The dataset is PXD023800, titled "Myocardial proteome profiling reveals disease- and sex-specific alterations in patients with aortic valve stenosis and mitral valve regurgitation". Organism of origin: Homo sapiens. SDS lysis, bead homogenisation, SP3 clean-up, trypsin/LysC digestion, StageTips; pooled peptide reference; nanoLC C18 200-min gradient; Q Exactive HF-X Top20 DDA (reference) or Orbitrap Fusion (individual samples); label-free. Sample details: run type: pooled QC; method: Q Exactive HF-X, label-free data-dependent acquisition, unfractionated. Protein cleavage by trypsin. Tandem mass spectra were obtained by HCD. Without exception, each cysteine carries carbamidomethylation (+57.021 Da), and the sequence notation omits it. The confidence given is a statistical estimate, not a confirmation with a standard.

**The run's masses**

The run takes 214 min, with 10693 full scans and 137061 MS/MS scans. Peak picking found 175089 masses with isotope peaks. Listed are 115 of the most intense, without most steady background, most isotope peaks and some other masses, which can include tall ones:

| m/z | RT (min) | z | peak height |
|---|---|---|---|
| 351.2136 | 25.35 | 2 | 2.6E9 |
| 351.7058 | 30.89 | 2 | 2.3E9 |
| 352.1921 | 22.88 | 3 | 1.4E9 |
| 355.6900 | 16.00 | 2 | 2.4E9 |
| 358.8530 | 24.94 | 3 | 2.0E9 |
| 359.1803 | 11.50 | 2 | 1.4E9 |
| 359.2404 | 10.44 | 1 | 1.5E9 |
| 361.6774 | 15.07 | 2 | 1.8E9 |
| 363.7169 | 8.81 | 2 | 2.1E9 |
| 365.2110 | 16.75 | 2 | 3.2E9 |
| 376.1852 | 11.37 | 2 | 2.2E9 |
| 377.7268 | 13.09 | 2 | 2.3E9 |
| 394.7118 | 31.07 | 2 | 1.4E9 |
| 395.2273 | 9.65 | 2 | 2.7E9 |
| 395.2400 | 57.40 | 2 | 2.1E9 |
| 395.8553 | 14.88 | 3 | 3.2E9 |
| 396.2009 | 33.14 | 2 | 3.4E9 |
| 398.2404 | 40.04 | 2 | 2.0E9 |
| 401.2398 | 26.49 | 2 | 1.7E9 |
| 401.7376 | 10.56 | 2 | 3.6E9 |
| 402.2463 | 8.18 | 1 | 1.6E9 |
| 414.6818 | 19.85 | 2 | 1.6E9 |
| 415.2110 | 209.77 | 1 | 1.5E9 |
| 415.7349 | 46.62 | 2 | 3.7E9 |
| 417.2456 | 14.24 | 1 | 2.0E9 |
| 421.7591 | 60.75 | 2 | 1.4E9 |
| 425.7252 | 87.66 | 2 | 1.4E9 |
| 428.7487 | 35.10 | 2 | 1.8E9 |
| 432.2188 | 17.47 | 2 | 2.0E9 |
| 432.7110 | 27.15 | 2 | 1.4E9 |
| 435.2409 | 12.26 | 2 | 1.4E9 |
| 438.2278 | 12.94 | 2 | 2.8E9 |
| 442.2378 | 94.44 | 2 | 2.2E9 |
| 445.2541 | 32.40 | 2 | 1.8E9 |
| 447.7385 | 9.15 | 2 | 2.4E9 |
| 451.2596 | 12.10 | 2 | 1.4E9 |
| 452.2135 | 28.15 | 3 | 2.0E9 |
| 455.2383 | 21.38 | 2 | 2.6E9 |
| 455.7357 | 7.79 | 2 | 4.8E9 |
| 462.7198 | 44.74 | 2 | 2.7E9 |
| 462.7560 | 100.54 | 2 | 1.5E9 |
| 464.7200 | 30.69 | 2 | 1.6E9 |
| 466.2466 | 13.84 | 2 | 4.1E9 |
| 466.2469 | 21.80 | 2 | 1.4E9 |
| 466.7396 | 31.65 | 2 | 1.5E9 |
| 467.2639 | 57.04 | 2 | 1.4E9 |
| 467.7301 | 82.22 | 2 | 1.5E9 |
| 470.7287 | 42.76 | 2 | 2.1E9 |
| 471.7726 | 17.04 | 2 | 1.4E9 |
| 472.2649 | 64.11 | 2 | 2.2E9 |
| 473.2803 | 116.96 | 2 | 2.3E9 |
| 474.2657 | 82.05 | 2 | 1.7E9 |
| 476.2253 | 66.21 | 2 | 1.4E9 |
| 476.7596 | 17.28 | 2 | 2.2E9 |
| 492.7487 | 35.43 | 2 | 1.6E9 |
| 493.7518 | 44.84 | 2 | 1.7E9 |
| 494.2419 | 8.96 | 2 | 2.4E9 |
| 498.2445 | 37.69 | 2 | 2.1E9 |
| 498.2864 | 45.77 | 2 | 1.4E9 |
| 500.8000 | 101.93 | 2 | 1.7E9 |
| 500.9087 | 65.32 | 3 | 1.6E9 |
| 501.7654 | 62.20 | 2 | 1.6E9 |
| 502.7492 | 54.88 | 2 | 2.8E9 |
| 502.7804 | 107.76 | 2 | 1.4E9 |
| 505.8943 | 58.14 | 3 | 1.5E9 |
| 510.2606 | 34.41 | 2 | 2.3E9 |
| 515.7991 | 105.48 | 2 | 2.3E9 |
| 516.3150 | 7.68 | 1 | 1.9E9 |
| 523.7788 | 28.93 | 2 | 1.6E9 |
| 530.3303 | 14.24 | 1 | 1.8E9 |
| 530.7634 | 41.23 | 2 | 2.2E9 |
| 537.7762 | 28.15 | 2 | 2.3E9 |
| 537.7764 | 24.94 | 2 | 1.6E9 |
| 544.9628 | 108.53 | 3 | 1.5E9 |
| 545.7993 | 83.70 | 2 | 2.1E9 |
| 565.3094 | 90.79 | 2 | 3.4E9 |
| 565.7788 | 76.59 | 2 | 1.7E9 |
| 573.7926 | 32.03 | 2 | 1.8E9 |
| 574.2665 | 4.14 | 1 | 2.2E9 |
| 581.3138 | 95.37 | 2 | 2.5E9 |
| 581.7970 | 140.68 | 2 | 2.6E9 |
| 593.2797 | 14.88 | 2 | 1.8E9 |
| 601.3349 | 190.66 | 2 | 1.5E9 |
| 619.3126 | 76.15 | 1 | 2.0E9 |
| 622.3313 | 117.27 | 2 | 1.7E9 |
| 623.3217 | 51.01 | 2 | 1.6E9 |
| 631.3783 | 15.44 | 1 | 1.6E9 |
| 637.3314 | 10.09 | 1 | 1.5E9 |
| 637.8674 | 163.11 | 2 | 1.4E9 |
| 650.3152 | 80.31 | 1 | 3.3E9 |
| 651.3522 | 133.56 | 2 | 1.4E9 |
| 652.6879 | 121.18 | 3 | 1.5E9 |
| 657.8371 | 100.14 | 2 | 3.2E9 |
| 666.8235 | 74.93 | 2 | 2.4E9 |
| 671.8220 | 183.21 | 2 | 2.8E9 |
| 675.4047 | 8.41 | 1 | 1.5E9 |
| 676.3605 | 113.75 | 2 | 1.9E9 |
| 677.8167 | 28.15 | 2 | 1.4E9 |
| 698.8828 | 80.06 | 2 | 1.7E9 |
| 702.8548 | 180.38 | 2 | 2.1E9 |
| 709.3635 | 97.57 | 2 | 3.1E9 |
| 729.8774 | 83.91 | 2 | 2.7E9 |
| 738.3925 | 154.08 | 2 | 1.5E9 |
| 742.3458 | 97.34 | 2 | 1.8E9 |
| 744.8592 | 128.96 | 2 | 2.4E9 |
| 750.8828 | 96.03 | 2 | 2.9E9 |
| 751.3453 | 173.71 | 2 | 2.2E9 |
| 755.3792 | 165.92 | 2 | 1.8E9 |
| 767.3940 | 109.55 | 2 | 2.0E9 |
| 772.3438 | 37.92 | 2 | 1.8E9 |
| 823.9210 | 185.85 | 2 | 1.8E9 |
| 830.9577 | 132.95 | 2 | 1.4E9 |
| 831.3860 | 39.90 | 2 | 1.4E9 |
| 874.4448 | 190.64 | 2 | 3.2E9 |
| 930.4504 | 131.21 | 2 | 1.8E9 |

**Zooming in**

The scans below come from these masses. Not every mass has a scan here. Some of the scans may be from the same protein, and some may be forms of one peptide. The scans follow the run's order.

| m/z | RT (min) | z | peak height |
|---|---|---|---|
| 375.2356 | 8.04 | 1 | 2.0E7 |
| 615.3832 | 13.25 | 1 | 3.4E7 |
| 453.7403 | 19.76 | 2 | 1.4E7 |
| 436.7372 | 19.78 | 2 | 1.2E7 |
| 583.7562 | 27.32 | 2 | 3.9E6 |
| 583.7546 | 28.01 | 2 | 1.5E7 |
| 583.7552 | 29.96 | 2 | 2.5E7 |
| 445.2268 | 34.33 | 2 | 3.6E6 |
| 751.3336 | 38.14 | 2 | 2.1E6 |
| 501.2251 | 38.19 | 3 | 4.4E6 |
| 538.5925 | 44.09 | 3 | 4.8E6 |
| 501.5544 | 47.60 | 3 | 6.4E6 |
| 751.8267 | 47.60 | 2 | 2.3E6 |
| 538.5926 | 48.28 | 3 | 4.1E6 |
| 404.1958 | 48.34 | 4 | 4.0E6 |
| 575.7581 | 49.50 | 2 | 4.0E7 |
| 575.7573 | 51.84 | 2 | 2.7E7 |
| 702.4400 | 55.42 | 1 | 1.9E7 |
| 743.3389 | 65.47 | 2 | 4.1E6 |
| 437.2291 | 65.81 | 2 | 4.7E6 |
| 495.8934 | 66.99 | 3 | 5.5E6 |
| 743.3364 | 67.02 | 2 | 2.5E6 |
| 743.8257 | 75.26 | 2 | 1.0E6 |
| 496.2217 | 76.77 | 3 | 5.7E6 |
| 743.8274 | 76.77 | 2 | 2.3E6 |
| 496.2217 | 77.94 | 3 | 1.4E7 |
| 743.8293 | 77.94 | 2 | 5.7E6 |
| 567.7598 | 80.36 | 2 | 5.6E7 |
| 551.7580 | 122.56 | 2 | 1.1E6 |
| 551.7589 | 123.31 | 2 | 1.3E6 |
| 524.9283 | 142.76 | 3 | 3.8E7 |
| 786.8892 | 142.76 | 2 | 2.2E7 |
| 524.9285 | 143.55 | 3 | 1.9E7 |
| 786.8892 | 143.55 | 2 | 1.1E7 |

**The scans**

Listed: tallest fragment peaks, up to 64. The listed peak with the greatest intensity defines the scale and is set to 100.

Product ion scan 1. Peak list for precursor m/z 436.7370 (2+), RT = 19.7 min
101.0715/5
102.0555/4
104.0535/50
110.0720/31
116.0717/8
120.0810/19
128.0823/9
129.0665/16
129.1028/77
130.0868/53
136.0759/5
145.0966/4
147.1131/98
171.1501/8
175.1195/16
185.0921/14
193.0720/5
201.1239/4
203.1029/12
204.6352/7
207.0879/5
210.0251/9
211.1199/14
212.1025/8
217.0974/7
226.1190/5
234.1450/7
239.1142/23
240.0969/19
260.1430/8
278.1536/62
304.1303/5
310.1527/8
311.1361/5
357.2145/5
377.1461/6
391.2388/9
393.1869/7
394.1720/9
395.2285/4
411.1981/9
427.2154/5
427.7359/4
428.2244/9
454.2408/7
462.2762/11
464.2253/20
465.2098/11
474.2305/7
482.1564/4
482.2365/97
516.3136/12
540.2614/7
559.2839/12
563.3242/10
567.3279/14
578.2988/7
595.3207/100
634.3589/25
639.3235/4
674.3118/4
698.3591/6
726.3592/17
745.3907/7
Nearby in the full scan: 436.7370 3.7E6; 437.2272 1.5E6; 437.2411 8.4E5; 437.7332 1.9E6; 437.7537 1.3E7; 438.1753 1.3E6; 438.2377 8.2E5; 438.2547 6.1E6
Fragment annotation: no ion series assigned
Ranking: no peptide assigned

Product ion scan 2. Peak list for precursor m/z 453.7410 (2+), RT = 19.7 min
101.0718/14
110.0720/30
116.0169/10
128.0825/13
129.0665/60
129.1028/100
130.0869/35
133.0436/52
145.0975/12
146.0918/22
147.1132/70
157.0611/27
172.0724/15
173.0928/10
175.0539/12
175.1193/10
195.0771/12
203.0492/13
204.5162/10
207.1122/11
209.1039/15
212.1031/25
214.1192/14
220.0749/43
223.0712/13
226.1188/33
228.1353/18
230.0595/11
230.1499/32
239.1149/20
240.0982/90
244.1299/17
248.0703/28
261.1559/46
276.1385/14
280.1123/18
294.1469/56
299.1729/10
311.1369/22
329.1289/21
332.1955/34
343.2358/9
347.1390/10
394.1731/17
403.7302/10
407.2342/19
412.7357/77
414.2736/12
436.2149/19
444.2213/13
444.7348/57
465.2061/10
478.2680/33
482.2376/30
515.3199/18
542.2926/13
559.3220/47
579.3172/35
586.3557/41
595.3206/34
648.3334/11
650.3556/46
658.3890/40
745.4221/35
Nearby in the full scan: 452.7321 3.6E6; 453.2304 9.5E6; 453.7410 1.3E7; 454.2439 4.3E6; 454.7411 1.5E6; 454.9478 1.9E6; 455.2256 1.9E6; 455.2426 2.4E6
Fragment annotation: 147.1132 y1 +K, 294.1469 y2 +M[Oxidation], 407.2342 y3 +I, 478.2680 y4 +A, 579.3172 y5 +T, 650.3556 y6 +A, 129.1028 y1-H2O, 130.0869 y1-NH3, 230.1499 y2-CH4SO, 276.1385 y2-H2O, 343.2358 y3-CH4SO, 414.2736 y4-CH4SO, 515.3199 y5-CH4SO, 586.3557 y6-CH4SO, 239.1149 b2-H2O, 240.0982 b2-NH3, 311.1369 b3-NH3, 482.2376 b5-H2O, 595.3206 b6-H2O, 101.0718 a1, 444.7348 precursor-H2O++, 226.1188 int(ATA-H2O), 244.1299 int(ATA)
Ranking:
  QQATAIM[Oxidation]K | secure
Protein: Myozenin-2 (MYOZ2, Q9NPC6)
Probable second peptide in the scan: CSVNLANK/2 at m/z 453.23, with 248.0703 b2, 261.1559 y2, 332.1955 y3, 347.1390 b3, 559.3220 y5, 658.3890 y6, 745.4221 y7

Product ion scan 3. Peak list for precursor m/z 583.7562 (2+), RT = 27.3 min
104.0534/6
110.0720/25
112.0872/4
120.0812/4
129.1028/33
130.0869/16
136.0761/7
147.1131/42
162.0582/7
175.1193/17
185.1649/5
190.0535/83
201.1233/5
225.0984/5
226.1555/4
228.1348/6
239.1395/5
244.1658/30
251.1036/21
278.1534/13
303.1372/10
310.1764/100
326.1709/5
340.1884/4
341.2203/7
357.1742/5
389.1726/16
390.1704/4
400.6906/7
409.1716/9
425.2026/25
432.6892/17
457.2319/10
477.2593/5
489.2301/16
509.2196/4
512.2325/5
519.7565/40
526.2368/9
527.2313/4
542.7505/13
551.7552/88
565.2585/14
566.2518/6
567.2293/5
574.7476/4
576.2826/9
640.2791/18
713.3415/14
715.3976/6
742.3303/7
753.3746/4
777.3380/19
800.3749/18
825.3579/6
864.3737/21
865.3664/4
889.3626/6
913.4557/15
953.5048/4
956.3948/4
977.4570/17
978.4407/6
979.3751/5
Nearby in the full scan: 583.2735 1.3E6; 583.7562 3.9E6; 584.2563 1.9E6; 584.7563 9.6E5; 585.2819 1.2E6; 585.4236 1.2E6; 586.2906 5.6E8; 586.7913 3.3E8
Fragment annotation: 147.1131 y1 +K, 278.1534 y2 +M, 526.2368 y4 +TM[Oxidation], 640.2791 y5 +N, 777.3380 y6 +H, 389.1726 y6++, 864.3737 y7 +S, 432.6892 y7++, 977.4570 y8 +L, 489.2301 y8++, 190.0535 b1 +[Acetyl]-M[Oxidation], 303.1372 b2 +L, 390.1704 b3 +S, 527.2313 b4 +H, 889.3626 b7 +NTM[Oxidation], 129.1028 y1-H2O, 130.0869 y1-NH3, 576.2826 y5-CH4SO, 713.3415 y6-CH4SO, 357.1742 y6-CH4SO++, 800.3749 y7-CH4SO, 400.6906 y7-CH4SO++, 913.4557 y8-CH4SO, 457.2319 y8-CH4SO++, 239.1395 b2-CH4SO, 326.1709 b3-CH4SO, 509.2196 b4-H2O, 825.3579 b7-CH4SO, 956.3948 b8-CH4SO, 162.0582 a1, 551.7552 precursor-CH4SO++, 574.7476 precursor-H2O++, 104.0534 imm(M), 110.0720 imm(H)
Ranking:
  [Acetyl]-M[Oxidation]LSHNTM[Oxidation]MK | secure
Protein: Myozenin-2 (MYOZ2, Q9NPC6)

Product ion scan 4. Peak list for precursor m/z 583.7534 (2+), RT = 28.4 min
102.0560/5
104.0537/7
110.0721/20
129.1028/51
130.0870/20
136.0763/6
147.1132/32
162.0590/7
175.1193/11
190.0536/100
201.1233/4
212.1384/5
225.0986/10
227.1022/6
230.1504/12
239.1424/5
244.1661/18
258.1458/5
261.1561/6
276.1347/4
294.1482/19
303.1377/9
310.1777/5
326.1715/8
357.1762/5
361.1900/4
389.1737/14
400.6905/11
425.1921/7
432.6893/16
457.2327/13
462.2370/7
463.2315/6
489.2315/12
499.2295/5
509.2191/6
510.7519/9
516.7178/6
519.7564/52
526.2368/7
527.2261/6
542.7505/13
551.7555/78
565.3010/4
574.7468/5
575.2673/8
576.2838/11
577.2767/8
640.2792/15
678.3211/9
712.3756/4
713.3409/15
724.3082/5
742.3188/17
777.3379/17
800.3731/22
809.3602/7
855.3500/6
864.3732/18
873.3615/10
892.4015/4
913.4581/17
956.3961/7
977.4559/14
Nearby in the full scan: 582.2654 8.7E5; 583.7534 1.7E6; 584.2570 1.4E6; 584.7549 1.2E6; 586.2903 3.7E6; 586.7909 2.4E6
The same precursor as scan 3. A modification may sit on another residue here, which would move the fragments between the two sites. The peaks in common include scan 3's y4, y5, y6, y6++, y7, y7++, y8 and y8++.
Fragment annotation: 147.1132 y1 +K, 294.1482 y2 +M[Oxidation], 425.1921 y3 +M, 526.2368 y4 +T, 640.2792 y5 +N, 777.3379 y6 +H, 389.1737 y6++, 864.3732 y7 +S, 432.6893 y7++, 977.4559 y8 +L, 489.2315 y8++, 190.0536 b1 +[Acetyl]-M[Oxidation], 303.1377 b2 +L, 527.2261 b4 +SH, 742.3188 b6 +NT, 873.3615 b7 +M, 129.1028 y1-H2O, 130.0870 y1-NH3, 230.1504 y2-CH4SO, 361.1900 y3-CH4SO, 462.2370 y4-CH4SO, 576.2838 y5-CH4SO, 713.3409 y6-CH4SO, 357.1762 y6-CH4SO++, 800.3731 y7-CH4SO, 400.6905 y7-CH4SO++, 913.4581 y8-CH4SO, 457.2327 y8-CH4SO++, 326.1715 b3-CH4SO, 463.2315 b4-CH4SO, 509.2191 b4-H2O, 577.2767 b5-CH4SO, 678.3211 b6-CH4SO, 724.3082 b6-H2O, 809.3602 b7-CH4SO, 855.3500 b7-H2O, 956.3961 b8-CH4SO, 162.0590 a1, 551.7555 precursor-CH4SO++, 574.7468 precursor-H2O++, 201.1233 int(LS), 225.0986 int(SH), 104.0537 imm(M), 110.0721 imm(H)
Ranking:
  [Acetyl]-M[Oxidation]LSHNTMM[Oxidation]K | secure
Protein: Myozenin-2 (MYOZ2, Q9NPC6)

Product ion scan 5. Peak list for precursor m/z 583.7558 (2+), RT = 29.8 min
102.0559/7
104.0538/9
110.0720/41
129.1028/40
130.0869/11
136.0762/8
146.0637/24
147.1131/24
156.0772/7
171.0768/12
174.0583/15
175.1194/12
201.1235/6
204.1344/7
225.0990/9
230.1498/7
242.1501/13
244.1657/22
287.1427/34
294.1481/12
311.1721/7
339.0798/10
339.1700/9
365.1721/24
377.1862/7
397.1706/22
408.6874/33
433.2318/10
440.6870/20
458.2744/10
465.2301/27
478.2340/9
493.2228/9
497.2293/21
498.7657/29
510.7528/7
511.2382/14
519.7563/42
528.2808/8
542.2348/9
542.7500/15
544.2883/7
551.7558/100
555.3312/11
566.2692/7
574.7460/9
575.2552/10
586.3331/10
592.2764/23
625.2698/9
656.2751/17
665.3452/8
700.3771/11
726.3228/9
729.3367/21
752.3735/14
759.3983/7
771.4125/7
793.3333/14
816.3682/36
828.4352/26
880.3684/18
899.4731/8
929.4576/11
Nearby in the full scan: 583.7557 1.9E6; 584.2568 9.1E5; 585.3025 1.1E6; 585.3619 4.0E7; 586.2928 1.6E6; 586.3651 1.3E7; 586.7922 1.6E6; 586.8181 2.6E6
Fragment annotation: 147.1131 y1 +K, 294.1481 y2 +M[Oxidation], 542.2348 y4 +TM[Oxidation], 656.2751 y5 +N, 793.3333 y6 +H, 397.1706 y6++, 880.3684 y7 +S, 440.6870 y7++, 497.2293 y8++ +L, 174.0583 b1 +[Acetyl]-M, 287.1427 b2 +L, 511.2382 b4 +SH, 726.3228 b6 +NT, 129.1028 y1-H2O, 130.0869 y1-NH3, 230.1498 y2-CH4SO, 377.1862 y3-CH4SO, 478.2340 y4-CH4SO, 592.2764 y5-CH4SO, 729.3367 y6-CH4SO, 365.1721 y6-CH4SO++, 816.3682 y7-CH4SO, 408.6874 y7-CH4SO++, 929.4576 y8-CH4SO, 465.2301 y8-CH4SO++, 493.2228 b4-H2O, 146.0637 a1, 551.7558 precursor-CH4SO++, 574.7460 precursor-H2O++, 104.0538 imm(M), 110.0720 imm(H)
Ranking:
  [Acetyl]-MLSHNTM[Oxidation]M[Oxidation]K | secure
Protein: Myozenin-2 (MYOZ2, Q9NPC6)

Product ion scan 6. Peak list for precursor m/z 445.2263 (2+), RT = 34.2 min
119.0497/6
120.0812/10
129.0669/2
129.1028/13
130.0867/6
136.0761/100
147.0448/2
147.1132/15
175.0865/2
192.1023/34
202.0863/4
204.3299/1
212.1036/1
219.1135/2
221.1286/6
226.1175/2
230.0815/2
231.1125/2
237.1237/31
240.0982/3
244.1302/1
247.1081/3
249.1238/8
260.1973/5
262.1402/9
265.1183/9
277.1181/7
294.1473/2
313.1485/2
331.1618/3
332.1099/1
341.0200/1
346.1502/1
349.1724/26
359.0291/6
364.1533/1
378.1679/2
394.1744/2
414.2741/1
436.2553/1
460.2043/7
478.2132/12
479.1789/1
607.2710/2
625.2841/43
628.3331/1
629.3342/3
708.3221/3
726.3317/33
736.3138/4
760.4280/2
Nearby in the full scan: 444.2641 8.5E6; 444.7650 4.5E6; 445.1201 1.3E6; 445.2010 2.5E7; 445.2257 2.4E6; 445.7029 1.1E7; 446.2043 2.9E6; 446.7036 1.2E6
Fragment annotation: 147.1132 y1 +K, 294.1473 y2 +M[Oxidation], 240.0982 b2 +[Gln->pyro-Glu]-QQ, 129.1028 y1-H2O, 130.0867 y1-NH3, 277.1181 y2-NH3, 414.2741 y4-CH4SO, 394.1744 b4-H2O, 212.1036 a2
Ranking:
  [Gln->pyro-Glu]-QQATAIM[Oxidation]K | probable
Protein: Myozenin-2 (MYOZ2, Q9NPC6)

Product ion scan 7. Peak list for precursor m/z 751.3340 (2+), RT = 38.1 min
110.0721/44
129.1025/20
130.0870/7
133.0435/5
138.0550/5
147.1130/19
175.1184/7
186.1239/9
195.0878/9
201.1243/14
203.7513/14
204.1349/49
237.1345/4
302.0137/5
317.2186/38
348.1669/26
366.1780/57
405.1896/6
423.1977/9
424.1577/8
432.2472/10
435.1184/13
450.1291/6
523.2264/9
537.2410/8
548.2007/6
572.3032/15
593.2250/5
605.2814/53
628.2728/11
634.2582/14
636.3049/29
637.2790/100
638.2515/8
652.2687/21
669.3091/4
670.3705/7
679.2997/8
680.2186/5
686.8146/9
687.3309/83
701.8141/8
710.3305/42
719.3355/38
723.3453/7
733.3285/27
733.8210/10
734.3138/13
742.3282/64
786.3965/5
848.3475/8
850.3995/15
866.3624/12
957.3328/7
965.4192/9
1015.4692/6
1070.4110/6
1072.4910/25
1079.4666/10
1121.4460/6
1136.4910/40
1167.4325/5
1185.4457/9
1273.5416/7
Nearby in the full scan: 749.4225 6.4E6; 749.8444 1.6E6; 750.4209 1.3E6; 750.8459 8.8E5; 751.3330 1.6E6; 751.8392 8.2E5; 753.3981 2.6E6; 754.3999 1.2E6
Fragment annotation: 147.1130 y1 +K, 204.1349 y2 +G, 317.2186 y3 +L, 432.2472 y4 +D, 636.3049 y6 +GM[Oxidation], 850.3995 y8 +VD, 965.4192 y9 +D, 1079.4666 y10 +N, 1136.4910 y11 +G, 1273.5416 y12 +H, 637.2790 y12++, 686.8146 y13++ +V, 366.1780 b3 +EVH, 423.1977 b4 +G, 537.2410 b5 +N, 652.2687 b6 +D, 866.3624 b8 +VD, 1070.4110 b10 +GM[Oxidation], 1185.4457 b11 +D, 593.2250 b11++, 129.1025 y1-H2O, 130.0870 y1-NH3, 186.1239 y2-H2O, 572.3032 y6-CH4SO, 687.3309 y7-CH4SO, 786.3965 y8-CH4SO, 1015.4692 y10-CH4SO, 1072.4910 y11-CH4SO, 605.2814 y12-CH4SO++, 628.2728 y12-H2O++, 348.1669 b3-H2O, 405.1896 b4-H2O, 634.2582 b6-H2O, 733.3285 b7-H2O, 734.3138 b7-NH3, 848.3475 b8-H2O, 1121.4460 b11-CH4SO, 1167.4325 b11-H2O, 201.1243 a2, 719.3355 precursor-CH4SO++, 742.3282 precursor-H2O++, 195.0878 int(HG), 237.1345 int(VH), 424.1577 int(HGND), 435.1184 int(DGM[Oxidation]D), 110.0721 imm(H)
Ranking:
  EVHGNDVDGM[Oxidation]DLGK | secure
Protein: Myozenin-2 (MYOZ2, Q9NPC6)

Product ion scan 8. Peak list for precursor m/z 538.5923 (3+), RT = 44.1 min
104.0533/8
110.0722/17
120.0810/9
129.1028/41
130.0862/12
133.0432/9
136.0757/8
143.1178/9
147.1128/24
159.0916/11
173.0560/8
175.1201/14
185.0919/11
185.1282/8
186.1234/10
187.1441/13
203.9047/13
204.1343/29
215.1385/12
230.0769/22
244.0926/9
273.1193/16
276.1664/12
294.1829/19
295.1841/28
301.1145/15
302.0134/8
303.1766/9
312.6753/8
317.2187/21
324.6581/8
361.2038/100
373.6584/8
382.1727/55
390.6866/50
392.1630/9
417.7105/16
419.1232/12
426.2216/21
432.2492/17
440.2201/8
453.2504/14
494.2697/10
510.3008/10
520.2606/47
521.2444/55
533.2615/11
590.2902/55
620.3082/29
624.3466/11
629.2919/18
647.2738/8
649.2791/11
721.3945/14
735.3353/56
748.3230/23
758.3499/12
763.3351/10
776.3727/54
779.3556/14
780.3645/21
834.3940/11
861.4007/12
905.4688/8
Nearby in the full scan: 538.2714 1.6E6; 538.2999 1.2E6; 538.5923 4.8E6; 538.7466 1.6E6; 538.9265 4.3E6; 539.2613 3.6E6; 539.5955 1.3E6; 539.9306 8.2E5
Against scan 7, the neutral mass is about 112.10 Da heavier. The peaks in common include that scan's y1, y2, y3 and y4. Moved by the same mass, divided by the ion's charge: that scan's b11++ to 649.2791 (b12++ here).
Fragment annotation: 147.1128 y1 +K, 204.1343 y2 +G, 317.2187 y3 +L, 432.2492 y4 +D, 620.3082 y6 +GM, 735.3353 y7 +D, 494.2697 b4, 780.3645 b7 +GND, 390.6866 b7++, 440.2201 b8++ +V, 649.2791 b12++, 129.1028 y1-H2O, 130.0862 y1-NH3, 186.1234 y2-H2O, 324.6581 b6-NH3++, 763.3351 b7-NH3, 382.1727 b7-NH3++, 419.1232 int(DGMD), 104.0533 imm(M), 110.0722 imm(H)
Ranking:
  KEVHGNDVDGMDLGK | secure
Protein: Myozenin-2 (MYOZ2, Q9NPC6)

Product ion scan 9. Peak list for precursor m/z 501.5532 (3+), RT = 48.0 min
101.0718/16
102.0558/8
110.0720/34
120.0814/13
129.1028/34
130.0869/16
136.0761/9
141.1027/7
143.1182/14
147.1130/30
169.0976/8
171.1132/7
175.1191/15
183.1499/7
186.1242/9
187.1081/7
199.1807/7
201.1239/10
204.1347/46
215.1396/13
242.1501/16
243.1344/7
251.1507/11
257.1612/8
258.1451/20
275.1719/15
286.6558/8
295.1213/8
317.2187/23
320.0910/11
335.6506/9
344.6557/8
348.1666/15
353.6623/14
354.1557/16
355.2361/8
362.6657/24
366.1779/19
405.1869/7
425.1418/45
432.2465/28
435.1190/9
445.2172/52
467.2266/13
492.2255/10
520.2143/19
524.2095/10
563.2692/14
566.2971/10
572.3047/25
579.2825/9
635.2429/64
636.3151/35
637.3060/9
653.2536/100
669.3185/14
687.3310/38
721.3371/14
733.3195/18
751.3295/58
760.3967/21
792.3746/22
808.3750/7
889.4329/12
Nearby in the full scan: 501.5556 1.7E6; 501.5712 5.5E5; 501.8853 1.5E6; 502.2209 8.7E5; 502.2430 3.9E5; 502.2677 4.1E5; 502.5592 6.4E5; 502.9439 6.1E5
Against scan 7, this peptide measures about 0.98 Da heavier. Recurring here: scan 7's b3, y1, y2, y3 and y4. Moved by the same mass: that scan's b6 to 653.2536.
Fragment annotation: 147.1130 y1 +K, 204.1347 y2 +G, 317.2187 y3 +L, 432.2465 y4 +D, 579.2825 y5 +M[Oxidation], 751.3295 y7 +DG, 366.1779 b3 +EVH, 653.2536 b6 +GN[Deamidated]D, 129.1028 y1-H2O, 130.0869 y1-NH3, 186.1242 y2-H2O, 187.1081 y2-NH3, 572.3047 y6-CH4SO, 687.3310 y7-CH4SO, 733.3195 y7-H2O, 348.1666 b3-H2O, 405.1869 b4-H2O, 520.2143 b5-H2O, 635.2429 b6-H2O, 102.0558 a1, 201.1239 a2, 143.1182 int(LG-CO), 171.1132 int(LG), 320.0910 int(DGM[Oxidation]), 425.1418 int(HGN[Deamidated]D), 435.1190 int(DGM[Oxidation]D), 110.0720 imm(H)
Ranking:
  EVHGN[Deamidated]DVDGM[Oxidation]DLGK | secure
Protein: Myozenin-2 (MYOZ2, Q9NPC6)

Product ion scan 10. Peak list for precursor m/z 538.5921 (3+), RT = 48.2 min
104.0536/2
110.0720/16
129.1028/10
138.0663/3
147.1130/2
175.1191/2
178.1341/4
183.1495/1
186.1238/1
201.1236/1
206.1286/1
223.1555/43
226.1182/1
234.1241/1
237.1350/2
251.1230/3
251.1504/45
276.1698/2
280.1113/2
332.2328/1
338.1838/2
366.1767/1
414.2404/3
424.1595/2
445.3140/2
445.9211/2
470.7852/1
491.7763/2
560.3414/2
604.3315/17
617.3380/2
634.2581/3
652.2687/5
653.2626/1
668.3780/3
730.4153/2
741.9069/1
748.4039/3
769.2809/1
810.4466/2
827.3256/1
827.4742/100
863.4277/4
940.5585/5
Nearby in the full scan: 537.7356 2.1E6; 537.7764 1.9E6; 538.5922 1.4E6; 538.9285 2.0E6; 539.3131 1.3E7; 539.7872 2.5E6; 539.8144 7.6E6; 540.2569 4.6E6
Against scan 7, this peptide measures about 112.10 Da heavier. Recurring here: scan 7's b3, b6 and y1. Moved by the same mass: that scan's y6 to 748.4039 (y7 here).
Fragment annotation: 147.1130 y1 +K, 332.2328 y3 +GK, 445.3140 y4 +L, 560.3414 y5 +D, 748.4039 y7 +GM, 863.4277 y8 +D, 366.1767 b3 +EVH, 652.2687 b6 +GND, 129.1028 y1-H2O, 634.2581 b6-H2O, 201.1236 a2, 338.1838 a3, 104.0536 imm(M), 110.0720 imm(H)
Ranking:
  EVHGNDVDGMDLGKK | probable
Protein: Myozenin-2 (MYOZ2, Q9NPC6)

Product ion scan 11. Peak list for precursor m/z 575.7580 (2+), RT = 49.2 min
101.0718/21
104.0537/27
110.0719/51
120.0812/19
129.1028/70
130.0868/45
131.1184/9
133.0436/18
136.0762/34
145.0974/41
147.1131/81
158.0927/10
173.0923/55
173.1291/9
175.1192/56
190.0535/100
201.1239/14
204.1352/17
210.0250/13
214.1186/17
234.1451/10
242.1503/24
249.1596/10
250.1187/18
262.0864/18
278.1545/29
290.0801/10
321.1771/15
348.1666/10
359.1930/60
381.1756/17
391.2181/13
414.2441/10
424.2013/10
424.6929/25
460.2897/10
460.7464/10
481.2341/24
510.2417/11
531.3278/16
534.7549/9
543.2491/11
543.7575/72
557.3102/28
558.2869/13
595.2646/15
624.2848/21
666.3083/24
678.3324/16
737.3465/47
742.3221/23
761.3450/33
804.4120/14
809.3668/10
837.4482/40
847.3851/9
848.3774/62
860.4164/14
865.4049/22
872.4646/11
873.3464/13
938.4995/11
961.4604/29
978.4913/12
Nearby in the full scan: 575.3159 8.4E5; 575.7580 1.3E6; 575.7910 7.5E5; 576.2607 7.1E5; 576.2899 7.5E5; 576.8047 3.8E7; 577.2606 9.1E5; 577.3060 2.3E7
Compared with scan 4, this peptide measures about 15.99 Da lighter. Shared peaks include that scan's b1, b6 and y1. Moved by the same mass, divided by the ion's charge: scan 4's y2 to 278.1545, y4 to 510.2417, y5 to 624.2848, y6 to 761.3450, y6++ to 381.1756.
Fragment annotation: 147.1131 y1 +K, 278.1545 y2 +M, 510.2417 y4 +TM, 624.2848 y5 +N, 761.3450 y6 +H, 381.1756 y6++, 848.3774 y7 +S, 424.6929 y7++, 961.4604 y8 +L, 481.2341 y8++, 190.0535 b1 +[Acetyl]-M[Oxidation], 742.3221 b6, 129.1028 y1-H2O, 130.0868 y1-NH3, 809.3668 b7-CH4SO, 543.7575 precursor-CH4SO++, 104.0537 imm(M), 110.0719 imm(H)
Ranking:
  [Acetyl]-M[Oxidation]LSHNTMMK | secure
Protein: Myozenin-2 (MYOZ2, Q9NPC6)

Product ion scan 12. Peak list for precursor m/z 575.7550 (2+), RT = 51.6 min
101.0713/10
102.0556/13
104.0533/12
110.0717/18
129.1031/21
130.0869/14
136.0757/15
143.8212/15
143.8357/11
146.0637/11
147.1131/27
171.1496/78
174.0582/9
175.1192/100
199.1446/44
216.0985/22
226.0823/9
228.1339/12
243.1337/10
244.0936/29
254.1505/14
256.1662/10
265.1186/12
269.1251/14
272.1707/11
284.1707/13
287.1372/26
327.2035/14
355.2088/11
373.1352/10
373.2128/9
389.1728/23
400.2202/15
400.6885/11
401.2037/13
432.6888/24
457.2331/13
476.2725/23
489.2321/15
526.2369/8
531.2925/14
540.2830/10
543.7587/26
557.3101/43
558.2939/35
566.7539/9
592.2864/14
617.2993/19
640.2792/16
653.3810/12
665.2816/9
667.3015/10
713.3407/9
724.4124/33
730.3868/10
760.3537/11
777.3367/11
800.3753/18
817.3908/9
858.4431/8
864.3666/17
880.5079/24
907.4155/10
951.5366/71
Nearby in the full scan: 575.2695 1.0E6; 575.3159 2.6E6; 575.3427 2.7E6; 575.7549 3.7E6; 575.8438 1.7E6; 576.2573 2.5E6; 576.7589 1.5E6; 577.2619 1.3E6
Against scan 4, this peptide measures about 16.00 Da lighter. Recurring here: that scan's y1, y4, y5, y6, y6++, y7, y7++ and y8++. Moved by the same mass: that scan's b1 to 174.0582.
Fragment annotation: 147.1131 y1 +K, 526.2369 y4 +TMM[Oxidation], 640.2792 y5 +N, 777.3367 y6 +H, 389.1728 y6++, 864.3666 y7 +S, 432.6888 y7++, 489.2321 y8++ +L, 174.0582 b1 +[Acetyl]-M, 129.1031 y1-H2O, 130.0869 y1-NH3, 713.3407 y6-CH4SO, 800.3753 y7-CH4SO, 400.6885 y7-CH4SO++, 457.2331 y8-CH4SO++, 146.0637 a1, 543.7587 precursor-CH4SO++, 566.7539 precursor-H2O++, 104.0533 imm(M), 110.0717 imm(H)
Ranking:
  [Acetyl]-MLSHNTMM[Oxidation]K | uncertain
  [Acetyl]-MLSHNTM[Oxidation]MK | uncertain
Protein: Myozenin-2 (MYOZ2, Q9NPC6)

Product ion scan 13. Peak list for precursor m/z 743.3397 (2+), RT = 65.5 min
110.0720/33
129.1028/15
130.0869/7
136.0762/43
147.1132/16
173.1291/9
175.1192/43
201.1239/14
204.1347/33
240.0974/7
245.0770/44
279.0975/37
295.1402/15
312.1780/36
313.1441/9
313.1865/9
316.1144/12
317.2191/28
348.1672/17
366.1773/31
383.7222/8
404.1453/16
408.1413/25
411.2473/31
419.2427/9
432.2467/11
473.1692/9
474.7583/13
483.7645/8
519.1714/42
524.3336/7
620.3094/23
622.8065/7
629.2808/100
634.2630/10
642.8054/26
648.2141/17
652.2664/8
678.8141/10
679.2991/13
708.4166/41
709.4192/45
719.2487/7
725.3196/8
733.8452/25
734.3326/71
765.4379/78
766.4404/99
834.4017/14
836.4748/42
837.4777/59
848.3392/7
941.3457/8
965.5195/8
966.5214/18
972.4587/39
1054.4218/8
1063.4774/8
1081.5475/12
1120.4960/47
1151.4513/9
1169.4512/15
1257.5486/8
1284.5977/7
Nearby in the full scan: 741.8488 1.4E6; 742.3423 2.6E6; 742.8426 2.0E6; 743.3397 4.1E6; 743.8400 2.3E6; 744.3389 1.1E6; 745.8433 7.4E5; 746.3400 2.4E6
Against scan 7, the neutral mass is about 15.99 Da lighter. The peaks in common include scan 7's b3, b6, y1, y2, y3 and y4. Shifted by that mass: scan 7's b10 to 1054.4218, b11 to 1169.4512, y6 to 620.3094, y8 to 834.4017, y10 to 1063.4774.
Fragment annotation: 147.1132 y1 +K, 204.1347 y2 +G, 317.2191 y3 +L, 432.2467 y4 +D, 620.3094 y6 +GM, 834.4017 y8 +VD, 1063.4774 y10 +ND, 1120.4960 y11 +G, 1257.5486 y12 +H, 629.2808 y12++, 678.8141 y13++ +V, 366.1773 b3 +EVH, 652.2664 b6 +GND, 1054.4218 b10, 1169.4512 b11 +D, 129.1028 y1-H2O, 130.0869 y1-NH3, 348.1672 b3-H2O, 634.2630 b6-H2O, 1151.4513 b11-H2O, 201.1239 a2, 734.3326 precursor-H2O++, 110.0720 imm(H)
Ranking:
  EVHGNDVDGMDLGK | secure
Protein: Myozenin-2 (MYOZ2, Q9NPC6)

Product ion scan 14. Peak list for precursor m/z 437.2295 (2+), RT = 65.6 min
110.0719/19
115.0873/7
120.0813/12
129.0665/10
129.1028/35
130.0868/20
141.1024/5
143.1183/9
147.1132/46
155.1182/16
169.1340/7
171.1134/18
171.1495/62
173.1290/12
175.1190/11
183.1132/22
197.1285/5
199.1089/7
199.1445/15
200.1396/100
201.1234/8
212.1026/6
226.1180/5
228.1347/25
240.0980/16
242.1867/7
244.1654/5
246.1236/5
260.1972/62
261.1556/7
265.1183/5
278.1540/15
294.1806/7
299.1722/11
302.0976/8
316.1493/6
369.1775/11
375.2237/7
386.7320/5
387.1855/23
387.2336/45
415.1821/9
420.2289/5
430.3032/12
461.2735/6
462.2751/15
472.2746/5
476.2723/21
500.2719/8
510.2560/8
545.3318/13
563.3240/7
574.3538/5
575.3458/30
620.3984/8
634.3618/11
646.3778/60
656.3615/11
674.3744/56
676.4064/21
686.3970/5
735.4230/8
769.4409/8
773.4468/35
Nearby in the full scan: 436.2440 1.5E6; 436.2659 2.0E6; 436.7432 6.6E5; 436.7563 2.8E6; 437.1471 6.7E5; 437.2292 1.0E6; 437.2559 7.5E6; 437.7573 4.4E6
Relative to scan 6, this peptide measures about 15.99 Da lighter. Recurring here: scan 6's b2 and y1. Moved by the same mass: that scan's y2 to 278.1540.
Fragment annotation: 147.1132 y1 +K, 278.1540 y2 +M, 462.2751 y4 +AI, 563.3240 y5 +T, 634.3618 y6 +A, 240.0980 b2 +[Gln->pyro-Glu]-QQ, 129.1028 y1-H2O, 130.0868 y1-NH3, 212.1026 a2
Ranking:
  [Gln->pyro-Glu]-QQATAIMK | probable
Protein: Myozenin-2 (MYOZ2, Q9NPC6)

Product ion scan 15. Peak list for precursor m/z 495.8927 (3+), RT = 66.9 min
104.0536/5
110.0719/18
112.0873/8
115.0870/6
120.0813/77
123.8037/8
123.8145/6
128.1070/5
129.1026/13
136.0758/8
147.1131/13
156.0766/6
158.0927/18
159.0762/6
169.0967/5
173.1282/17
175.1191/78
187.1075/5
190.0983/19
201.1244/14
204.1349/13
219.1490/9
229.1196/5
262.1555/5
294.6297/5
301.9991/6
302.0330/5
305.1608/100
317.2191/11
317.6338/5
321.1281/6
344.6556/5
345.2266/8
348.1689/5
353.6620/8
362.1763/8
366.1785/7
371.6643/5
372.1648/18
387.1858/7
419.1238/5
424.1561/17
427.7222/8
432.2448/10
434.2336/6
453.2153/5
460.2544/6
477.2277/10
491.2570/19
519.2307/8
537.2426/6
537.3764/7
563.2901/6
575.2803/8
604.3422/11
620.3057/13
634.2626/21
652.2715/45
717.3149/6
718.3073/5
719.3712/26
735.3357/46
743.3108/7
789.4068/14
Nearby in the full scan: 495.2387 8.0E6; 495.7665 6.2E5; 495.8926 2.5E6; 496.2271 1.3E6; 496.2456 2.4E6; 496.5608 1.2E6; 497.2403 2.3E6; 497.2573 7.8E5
Same neutral mass as scan 13, at another charge. Shared peaks include scan 13's b3, b6, y1, y2, y3, y4 and y6.
Fragment annotation: 147.1131 y1 +K, 204.1349 y2 +G, 317.2191 y3 +L, 432.2448 y4 +D, 563.2901 y5 +M, 620.3057 y6 +G, 735.3357 y7 +D, 229.1196 b2 +EV, 366.1785 b3 +H, 537.2426 b5 +GN, 652.2715 b6 +D, 129.1026 y1-H2O, 187.1075 y2-NH3, 718.3073 y7-NH3, 348.1689 b3-H2O, 519.2307 b5-H2O, 634.2626 b6-H2O, 317.6338 b6-H2O++, 201.1244 a2, 419.1238 int(DGMD), 424.1561 int(HGND), 104.0536 imm(M), 110.0719 imm(H)
Ranking:
  EVHGNDVDGMDLGK | secure
Protein: Myozenin-2 (MYOZ2, Q9NPC6)

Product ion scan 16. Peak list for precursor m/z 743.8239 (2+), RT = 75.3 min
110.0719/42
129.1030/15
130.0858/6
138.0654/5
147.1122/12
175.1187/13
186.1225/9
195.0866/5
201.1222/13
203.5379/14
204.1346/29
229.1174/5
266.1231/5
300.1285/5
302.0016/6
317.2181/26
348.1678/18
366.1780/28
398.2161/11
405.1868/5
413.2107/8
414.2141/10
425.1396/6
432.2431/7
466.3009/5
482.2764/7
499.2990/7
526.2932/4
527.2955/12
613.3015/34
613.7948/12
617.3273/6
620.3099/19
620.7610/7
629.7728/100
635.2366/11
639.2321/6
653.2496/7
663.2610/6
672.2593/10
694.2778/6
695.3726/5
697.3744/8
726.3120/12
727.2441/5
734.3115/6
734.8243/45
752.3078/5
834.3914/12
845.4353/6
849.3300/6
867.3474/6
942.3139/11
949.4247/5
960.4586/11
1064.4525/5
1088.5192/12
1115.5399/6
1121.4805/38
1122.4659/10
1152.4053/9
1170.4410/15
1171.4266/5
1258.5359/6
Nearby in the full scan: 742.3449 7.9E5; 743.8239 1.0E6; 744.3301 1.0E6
Relative to scan 13, this peptide measures about 0.97 Da heavier. Shared peaks include that scan's b3, y1, y2, y3, y4, y6 and y8. Moved by the same mass: scan 13's b6 to 653.2496, b11 to 1170.4410, y10 to 1064.4525, y11 to 1121.4805, y12 to 1258.5359.
Fragment annotation: 147.1122 y1 +K, 204.1346 y2 +G, 317.2181 y3 +L, 432.2431 y4 +D, 620.3099 y6 +GM, 834.3914 y8 +VD, 949.4247 y9 +D, 1064.4525 y10 +N[Deamidated], 1121.4805 y11 +G, 1258.5359 y12 +H, 629.7728 y12++, 229.1174 b2 +EV, 366.1780 b3 +H, 653.2496 b6 +GN[Deamidated]D, 752.3078 b7 +V, 867.3474 b8 +D, 1170.4410 b11 +GMD, 129.1030 y1-H2O, 130.0858 y1-NH3, 186.1225 y2-H2O, 620.7610 y12-H2O++, 348.1678 b3-H2O, 405.1868 b4-H2O, 635.2366 b6-H2O, 734.3115 b7-H2O, 849.3300 b8-H2O, 1152.4053 b11-H2O, 201.1222 a2, 734.8243 precursor-H2O++, 195.0866 int(HG), 425.1396 int(HGN[Deamidated]D), 110.0719 imm(H)
Ranking:
  EVHGN[Deamidated]DVDGMDLGK | probable
Protein: Myozenin-2 (MYOZ2, Q9NPC6)

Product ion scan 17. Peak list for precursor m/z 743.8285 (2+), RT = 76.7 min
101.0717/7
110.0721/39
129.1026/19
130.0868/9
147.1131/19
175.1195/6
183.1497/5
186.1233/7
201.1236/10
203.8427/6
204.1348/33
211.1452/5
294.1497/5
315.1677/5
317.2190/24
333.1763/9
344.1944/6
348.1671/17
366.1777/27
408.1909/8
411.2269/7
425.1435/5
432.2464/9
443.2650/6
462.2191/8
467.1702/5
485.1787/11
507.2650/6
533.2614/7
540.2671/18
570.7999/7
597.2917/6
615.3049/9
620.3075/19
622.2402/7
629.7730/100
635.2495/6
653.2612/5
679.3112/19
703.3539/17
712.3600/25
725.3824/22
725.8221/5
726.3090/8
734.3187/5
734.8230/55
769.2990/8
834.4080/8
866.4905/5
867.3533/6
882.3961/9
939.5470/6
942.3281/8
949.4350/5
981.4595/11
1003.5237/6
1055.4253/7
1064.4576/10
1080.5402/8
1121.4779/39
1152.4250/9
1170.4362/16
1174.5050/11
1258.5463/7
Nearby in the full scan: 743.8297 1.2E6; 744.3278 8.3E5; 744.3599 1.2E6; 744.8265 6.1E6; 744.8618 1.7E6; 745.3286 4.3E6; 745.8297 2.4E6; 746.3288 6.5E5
Same precursor as scan 16. Shared peaks include that scan's y4, y6, y8, y9, y10, y11, y12 and y12++.
Fragment annotation: 147.1131 y1 +K, 204.1348 y2 +G, 317.2190 y3 +L, 432.2464 y4 +D, 620.3075 y6 +GM, 834.4080 y8 +VD, 949.4350 y9 +D, 1064.4576 y10 +N[Deamidated], 1121.4779 y11 +G, 1258.5463 y12 +H, 629.7730 y12++, 679.3112 y13++ +V, 366.1777 b3 +EVH, 653.2612 b6 +GN[Deamidated]D, 867.3533 b8 +VD, 1055.4253 b10 +GM, 1170.4362 b11 +D, 129.1026 y1-H2O, 130.0868 y1-NH3, 186.1233 y2-H2O, 348.1671 b3-H2O, 635.2495 b6-H2O, 734.3187 b7-H2O, 1152.4250 b11-H2O, 201.1236 a2, 734.8230 precursor-H2O++, 425.1435 int(HGN[Deamidated]D), 110.0721 imm(H)
Ranking:
  EVHGN[Deamidated]DVDGMDLGK | secure
Protein: Myozenin-2 (MYOZ2, Q9NPC6)

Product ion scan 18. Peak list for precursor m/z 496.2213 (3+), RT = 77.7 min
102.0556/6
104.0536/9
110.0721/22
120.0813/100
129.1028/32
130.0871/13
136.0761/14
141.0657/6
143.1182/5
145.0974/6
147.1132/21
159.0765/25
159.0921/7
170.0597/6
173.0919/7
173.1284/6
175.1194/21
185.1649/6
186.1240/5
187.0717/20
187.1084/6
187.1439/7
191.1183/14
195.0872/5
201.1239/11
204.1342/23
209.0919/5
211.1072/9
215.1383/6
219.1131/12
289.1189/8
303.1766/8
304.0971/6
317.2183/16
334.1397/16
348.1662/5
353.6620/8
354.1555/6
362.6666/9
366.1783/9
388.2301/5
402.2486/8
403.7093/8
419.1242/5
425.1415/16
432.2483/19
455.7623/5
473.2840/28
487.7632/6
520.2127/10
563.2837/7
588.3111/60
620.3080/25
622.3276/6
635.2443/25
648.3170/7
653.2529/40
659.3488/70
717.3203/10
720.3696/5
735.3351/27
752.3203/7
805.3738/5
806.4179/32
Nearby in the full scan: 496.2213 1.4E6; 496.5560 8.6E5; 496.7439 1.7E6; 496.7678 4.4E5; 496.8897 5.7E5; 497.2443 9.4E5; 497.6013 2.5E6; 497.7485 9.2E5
Same neutral mass as scan 17, in a different charge state. The peaks in common include scan 17's b3, b6, y1, y2, y3, y4 and y6.
Fragment annotation: 147.1132 y1 +K, 204.1342 y2 +G, 317.2183 y3 +L, 432.2483 y4 +D, 563.2837 y5 +M, 620.3080 y6 +G, 735.3351 y7 +D, 366.1783 b3 +EVH, 653.2529 b6 +GN[Deamidated]D, 752.3203 b7 +V, 129.1028 y1-H2O, 130.0871 y1-NH3, 186.1240 y2-H2O, 187.1084 y2-NH3, 717.3203 y7-H2O, 211.1072 b2-H2O, 348.1662 b3-H2O, 520.2127 b5-H2O, 635.2443 b6-H2O, 102.0556 a1, 201.1239 a2, 304.0971 int(DGM), 419.1242 int(DGMD), 425.1415 int(HGN[Deamidated]D), 104.0536 imm(M), 110.0721 imm(H)
Ranking:
  EVHGN[Deamidated]DVDGMDLGK | probable
Protein: Myozenin-2 (MYOZ2, Q9NPC6)

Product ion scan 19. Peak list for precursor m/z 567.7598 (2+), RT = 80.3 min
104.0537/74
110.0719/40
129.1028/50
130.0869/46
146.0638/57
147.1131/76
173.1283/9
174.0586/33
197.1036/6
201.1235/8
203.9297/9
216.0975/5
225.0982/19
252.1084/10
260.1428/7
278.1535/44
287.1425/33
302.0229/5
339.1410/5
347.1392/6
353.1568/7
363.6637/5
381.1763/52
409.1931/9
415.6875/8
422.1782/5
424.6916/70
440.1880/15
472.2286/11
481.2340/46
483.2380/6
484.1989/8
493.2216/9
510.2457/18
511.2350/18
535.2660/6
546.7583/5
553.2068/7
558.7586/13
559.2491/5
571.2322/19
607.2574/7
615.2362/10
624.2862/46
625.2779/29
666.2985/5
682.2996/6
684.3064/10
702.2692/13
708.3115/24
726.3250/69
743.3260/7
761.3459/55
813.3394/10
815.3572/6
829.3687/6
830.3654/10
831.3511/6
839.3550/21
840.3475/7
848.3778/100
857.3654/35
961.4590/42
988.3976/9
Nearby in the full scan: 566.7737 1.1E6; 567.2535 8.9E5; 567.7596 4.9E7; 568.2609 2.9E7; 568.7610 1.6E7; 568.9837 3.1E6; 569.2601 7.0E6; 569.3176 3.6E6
Compared with scan 11, this peptide measures about 16.00 Da lighter. Recurring here: that scan's y4, y5, y6, y6++, y7, y7++, y8 and y8++. Moved by the same mass: that scan's b1 to 174.0586, b6 to 726.3250.
Fragment annotation: 147.1131 y1 +K, 278.1535 y2 +M, 409.1931 y3 +M, 510.2457 y4 +T, 624.2862 y5 +N, 761.3459 y6 +H, 381.1763 y6++, 848.3778 y7 +S, 424.6916 y7++, 961.4590 y8 +L, 481.2340 y8++, 174.0586 b1 +[Acetyl]-M, 287.1425 b2 +L, 511.2350 b4 +SH, 625.2779 b5 +N, 726.3250 b6 +T, 363.6637 b6++, 857.3654 b7 +M, 988.3976 b8 +M, 129.1028 y1-H2O, 130.0869 y1-NH3, 260.1428 y2-H2O, 830.3654 y7-H2O, 831.3511 y7-NH3, 415.6875 y7-H2O++, 472.2286 y8-H2O++, 493.2216 b4-H2O, 708.3115 b6-H2O, 839.3550 b7-H2O, 146.0638 a1, 483.2380 a4, 829.3687 a7, 558.7586 precursor-H2O++, 559.2491 precursor-NH3++, 173.1283 int(LS-CO), 197.1036 int(SH-CO), 201.1235 int(LS), 216.0975 int(NT), 225.0982 int(SH), 252.1084 int(HN), 339.1410 int(SHN), 347.1392 int(NTM), 353.1568 int(HNT), 440.1880 int(SHNT), 484.1989 int(HNTM), 104.0537 imm(M), 110.0719 imm(H)
Ranking:
  [Acetyl]-MLSHNTMMK | secure
Protein: Myozenin-2 (MYOZ2, Q9NPC6)

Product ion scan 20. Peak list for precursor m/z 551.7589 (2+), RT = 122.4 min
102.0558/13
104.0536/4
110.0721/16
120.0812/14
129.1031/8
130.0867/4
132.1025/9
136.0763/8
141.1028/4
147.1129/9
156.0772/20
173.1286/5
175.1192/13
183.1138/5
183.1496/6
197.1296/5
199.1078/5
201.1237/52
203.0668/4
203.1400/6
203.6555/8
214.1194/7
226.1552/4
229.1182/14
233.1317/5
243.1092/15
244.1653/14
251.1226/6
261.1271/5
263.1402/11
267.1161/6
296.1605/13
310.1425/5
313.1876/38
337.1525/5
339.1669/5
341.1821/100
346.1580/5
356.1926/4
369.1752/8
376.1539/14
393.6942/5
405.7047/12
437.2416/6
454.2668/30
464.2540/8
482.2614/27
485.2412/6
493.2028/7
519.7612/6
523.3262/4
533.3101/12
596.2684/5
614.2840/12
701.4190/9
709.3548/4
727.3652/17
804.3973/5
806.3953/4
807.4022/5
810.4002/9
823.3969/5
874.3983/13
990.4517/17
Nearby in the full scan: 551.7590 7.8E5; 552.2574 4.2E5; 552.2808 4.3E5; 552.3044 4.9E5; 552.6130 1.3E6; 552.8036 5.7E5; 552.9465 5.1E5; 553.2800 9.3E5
Fragment annotation: 156.0772 y1 +H, 243.1092 y2 +S, 356.1926 y3 +L, 485.2412 y4 +E, 614.2840 y5 +E, 727.3652 y6 +L, 874.3983 y7 +M[Oxidation], 229.1182 b2 +DI, 376.1539 b3 +M[Oxidation], 596.2684 y5-H2O, 709.3548 y6-H2O, 810.4002 y7-CH4SO, 201.1237 a2, 519.7612 precursor-CH4SO++, 102.0558 imm(E), 104.0536 imm(M), 110.0721 imm(H)
Ranking:
  DIM[Oxidation]LEELSH | secure
Protein: Myozenin-2 (MYOZ2, Q9NPC6)

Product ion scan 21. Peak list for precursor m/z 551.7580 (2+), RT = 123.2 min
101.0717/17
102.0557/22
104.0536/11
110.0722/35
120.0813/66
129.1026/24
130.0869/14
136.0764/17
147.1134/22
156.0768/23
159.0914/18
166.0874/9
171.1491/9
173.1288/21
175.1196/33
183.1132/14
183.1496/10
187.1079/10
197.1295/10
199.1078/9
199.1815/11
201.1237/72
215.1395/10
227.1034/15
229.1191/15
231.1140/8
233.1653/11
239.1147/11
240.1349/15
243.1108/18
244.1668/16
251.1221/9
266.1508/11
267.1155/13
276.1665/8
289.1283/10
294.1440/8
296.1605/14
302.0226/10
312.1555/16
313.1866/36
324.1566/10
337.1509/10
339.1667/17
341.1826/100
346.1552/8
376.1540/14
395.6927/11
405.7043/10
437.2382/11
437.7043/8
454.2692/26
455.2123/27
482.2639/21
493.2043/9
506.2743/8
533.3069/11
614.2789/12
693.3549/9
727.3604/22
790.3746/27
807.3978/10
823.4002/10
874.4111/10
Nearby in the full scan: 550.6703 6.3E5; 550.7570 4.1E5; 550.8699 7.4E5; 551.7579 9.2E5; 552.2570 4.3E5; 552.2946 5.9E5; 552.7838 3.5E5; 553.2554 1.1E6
The same precursor as scan 20. Shared peaks include that scan's b2, b3, y1, y2, y5, y6 and y7.
Fragment annotation: 156.0768 y1 +H, 243.1108 y2 +S, 614.2789 y5 +EEL, 727.3604 y6 +L, 874.4111 y7 +M[Oxidation], 437.7043 y7++, 229.1191 b2 +DI, 376.1540 b3 +M[Oxidation], 405.7043 y7-CH4SO++, 312.1555 b3-CH4SO, 201.1237 a2, 102.0557 imm(E), 104.0536 imm(M), 110.0722 imm(H)
Ranking:
  DIM[Oxidation]LEELSH | favoured
Protein: Myozenin-2 (MYOZ2, Q9NPC6), if the peptide is right

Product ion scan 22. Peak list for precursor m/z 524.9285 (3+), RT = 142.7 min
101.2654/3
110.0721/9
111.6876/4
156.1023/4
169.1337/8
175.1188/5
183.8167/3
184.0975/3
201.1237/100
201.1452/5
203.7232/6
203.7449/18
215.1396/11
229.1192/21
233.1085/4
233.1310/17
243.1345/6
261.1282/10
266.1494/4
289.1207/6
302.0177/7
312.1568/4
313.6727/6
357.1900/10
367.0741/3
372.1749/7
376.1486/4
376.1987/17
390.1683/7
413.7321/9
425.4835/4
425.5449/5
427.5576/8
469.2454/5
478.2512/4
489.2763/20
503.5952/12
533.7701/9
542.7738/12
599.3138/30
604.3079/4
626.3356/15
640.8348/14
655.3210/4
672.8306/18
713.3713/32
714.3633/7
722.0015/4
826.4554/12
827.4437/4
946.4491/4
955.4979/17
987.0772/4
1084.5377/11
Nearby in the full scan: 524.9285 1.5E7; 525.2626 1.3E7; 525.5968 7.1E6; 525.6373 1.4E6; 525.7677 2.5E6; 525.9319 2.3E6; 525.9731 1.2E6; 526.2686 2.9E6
Against scan 20, the neutral mass is about 470.26 Da heavier. Recurring here: that scan's b2 and b3. Moved by the same mass: that scan's y1 to 626.3356 (y5 here), y2 to 713.3713 (y6 here), y3 to 826.4554 (y7 here), y4 to 955.4979 (y8 here), y5 to 1084.5377 (y9 here).
Fragment annotation: 175.1188 y1 +R, 376.1987 y3 +SN, 489.2763 y4 +L, 626.3356 y5 +H, 313.6727 y5++, 713.3713 y6 +S, 357.1900 y6++, 826.4554 y7 +L, 413.7321 y7++, 955.4979 y8 +E, 478.2512 y8++, 1084.5377 y9 +E, 542.7738 y9++, 599.3138 y10++ +L, 672.8306 y11++ +M[Oxidation], 229.1192 b2 +DI, 376.1486 b3 +M[Oxidation], 469.2454 y8-H2O++, 533.7701 y9-H2O++, 640.8348 y11-CH4SO++, 312.1568 b3-CH4SO, 201.1237 a2, 503.5952 precursor-CH4SO+++, 215.1396 int(LE-CO), 233.1310 int(IM[Oxidation]-CO), 243.1345 int(LE), 261.1282 int(IM[Oxidation]), 372.1749 int(LEE), 390.1683 int(M[Oxidation]LE), 110.0721 imm(H)
Ranking:
  DIM[Oxidation]LEELSHLSNR | secure
Protein: Myozenin-2 (MYOZ2, Q9NPC6)

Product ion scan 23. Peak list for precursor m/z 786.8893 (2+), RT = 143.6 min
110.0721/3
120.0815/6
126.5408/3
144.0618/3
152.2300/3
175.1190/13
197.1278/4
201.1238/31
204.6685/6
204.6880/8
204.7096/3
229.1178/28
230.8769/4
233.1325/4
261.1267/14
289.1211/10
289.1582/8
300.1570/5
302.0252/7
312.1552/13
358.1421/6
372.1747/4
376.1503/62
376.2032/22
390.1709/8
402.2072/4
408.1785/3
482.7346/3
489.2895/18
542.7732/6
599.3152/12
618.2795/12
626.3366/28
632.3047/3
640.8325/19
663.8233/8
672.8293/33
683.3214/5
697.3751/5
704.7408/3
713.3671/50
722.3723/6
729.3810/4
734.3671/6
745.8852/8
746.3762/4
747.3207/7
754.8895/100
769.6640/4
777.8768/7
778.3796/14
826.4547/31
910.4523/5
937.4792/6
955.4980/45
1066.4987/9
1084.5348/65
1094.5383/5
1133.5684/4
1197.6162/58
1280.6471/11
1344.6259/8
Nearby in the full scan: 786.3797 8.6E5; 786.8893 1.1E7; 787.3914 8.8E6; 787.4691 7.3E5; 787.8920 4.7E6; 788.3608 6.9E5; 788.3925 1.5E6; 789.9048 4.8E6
Same neutral mass as scan 22, at another charge. Shared peaks include scan 22's y5, y6, y7, y8, y9, y9++, y10++ and y11++.
Fragment annotation: 175.1190 y1 +R, 289.1582 y2 +N, 626.3366 y5 +HLS, 713.3671 y6 +S, 826.4547 y7 +L, 955.4980 y8 +E, 1084.5348 y9 +E, 542.7732 y9++, 1197.6162 y10 +L, 599.3152 y10++, 672.8293 y11++ +M[Oxidation], 729.3810 y12++ +I, 229.1178 b2 +DI, 376.1503 b3 +M[Oxidation], 618.2795 b5 +LE, 747.3207 b6 +E, 937.4792 y8-H2O, 640.8325 y11-CH4SO++, 663.8233 y11-H2O++, 697.3751 y12-CH4SO++, 312.1552 b3-CH4SO, 358.1421 b3-H2O, 683.3214 b6-CH4SO, 1066.4987 b9-H2O, 201.1238 a2, 754.8895 precursor-CH4SO++, 777.8768 precursor-H2O++, 778.3796 precursor-NH3++, 233.1325 int(IM[Oxidation]-CO), 261.1267 int(IM[Oxidation]), 372.1747 int(LEE), 390.1709 int(M[Oxidation]LE), 110.0721 imm(H)
Ranking:
  DIM[Oxidation]LEELSHLSNR | secure
Protein: Myozenin-2 (MYOZ2, Q9NPC6)

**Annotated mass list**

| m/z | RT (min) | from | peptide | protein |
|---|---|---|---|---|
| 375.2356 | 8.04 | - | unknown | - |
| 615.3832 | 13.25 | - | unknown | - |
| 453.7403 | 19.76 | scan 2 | QQATAIM[Oxidation]K | MYOZ2 |
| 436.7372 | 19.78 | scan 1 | unknown | - |
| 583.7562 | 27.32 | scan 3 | [Acetyl]-M[Oxidation]LSHNTM[Oxidation]MK | MYOZ2 |
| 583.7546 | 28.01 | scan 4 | [Acetyl]-M[Oxidation]LSHNTMM[Oxidation]K | MYOZ2 |
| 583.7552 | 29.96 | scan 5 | [Acetyl]-MLSHNTM[Oxidation]M[Oxidation]K | MYOZ2 |
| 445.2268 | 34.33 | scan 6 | [Gln->pyro-Glu]-QQATAIM[Oxidation]K | MYOZ2 |
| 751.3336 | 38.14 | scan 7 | EVHGNDVDGM[Oxidation]DLGK | MYOZ2 |
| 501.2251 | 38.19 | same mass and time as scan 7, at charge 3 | EVHGNDVDGM[Oxidation]DLGK | MYOZ2 |
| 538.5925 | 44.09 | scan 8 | KEVHGNDVDGMDLGK | MYOZ2 |
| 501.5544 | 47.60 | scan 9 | EVHGN[Deamidated]DVDGM[Oxidation]DLGK | MYOZ2 |
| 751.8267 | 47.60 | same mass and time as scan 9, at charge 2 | EVHGN[Deamidated]DVDGM[Oxidation]DLGK | MYOZ2 |
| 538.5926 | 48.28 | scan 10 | EVHGNDVDGMDLGKK | MYOZ2 |
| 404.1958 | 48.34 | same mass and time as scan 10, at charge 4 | EVHGNDVDGMDLGKK | MYOZ2 |
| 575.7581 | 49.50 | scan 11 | [Acetyl]-M[Oxidation]LSHNTMMK | MYOZ2 |
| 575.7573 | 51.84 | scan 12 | [Acetyl]-MLSHNTMM[Oxidation]K (site uncertain) | MYOZ2 |
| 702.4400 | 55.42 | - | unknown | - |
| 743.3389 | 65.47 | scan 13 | EVHGNDVDGMDLGK | MYOZ2 |
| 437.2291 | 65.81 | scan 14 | [Gln->pyro-Glu]-QQATAIMK | MYOZ2 |
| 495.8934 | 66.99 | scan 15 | EVHGNDVDGMDLGK | MYOZ2 |
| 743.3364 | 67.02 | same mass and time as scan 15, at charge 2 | EVHGNDVDGMDLGK | MYOZ2 |
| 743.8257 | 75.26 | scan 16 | EVHGN[Deamidated]DVDGMDLGK | MYOZ2 |
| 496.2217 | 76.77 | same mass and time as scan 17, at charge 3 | EVHGN[Deamidated]DVDGMDLGK | MYOZ2 |
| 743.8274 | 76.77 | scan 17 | EVHGN[Deamidated]DVDGMDLGK | MYOZ2 |
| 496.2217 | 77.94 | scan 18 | EVHGN[Deamidated]DVDGMDLGK | MYOZ2 |
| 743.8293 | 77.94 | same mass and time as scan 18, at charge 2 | EVHGN[Deamidated]DVDGMDLGK | MYOZ2 |
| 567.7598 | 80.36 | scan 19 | [Acetyl]-MLSHNTMMK | MYOZ2 |
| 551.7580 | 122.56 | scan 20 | DIM[Oxidation]LEELSH | MYOZ2 |
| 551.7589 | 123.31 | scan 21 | DIM[Oxidation]LEELSH (uncertain) | MYOZ2, if the peptide is right |
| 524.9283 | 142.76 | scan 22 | DIM[Oxidation]LEELSHLSNR | MYOZ2 |
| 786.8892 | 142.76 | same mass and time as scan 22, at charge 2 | DIM[Oxidation]LEELSHLSNR | MYOZ2 |
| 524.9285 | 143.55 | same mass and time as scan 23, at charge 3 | DIM[Oxidation]LEELSHLSNR | MYOZ2 |
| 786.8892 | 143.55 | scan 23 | DIM[Oxidation]LEELSHLSNR | MYOZ2 |

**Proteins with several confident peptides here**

- Scans 2, 3, 4, 5, 6, 7, 8, 9, 10, 11, 12, 13, 14, 15, 16, 17, 18, 19, 20, 22 and 23: 7 peptides of Myozenin-2 (MYOZ2, Q9NPC6). These scans cover residues 1-9, 13-35 and 41-53 of its 264 residues. Scan 21 may belong here too.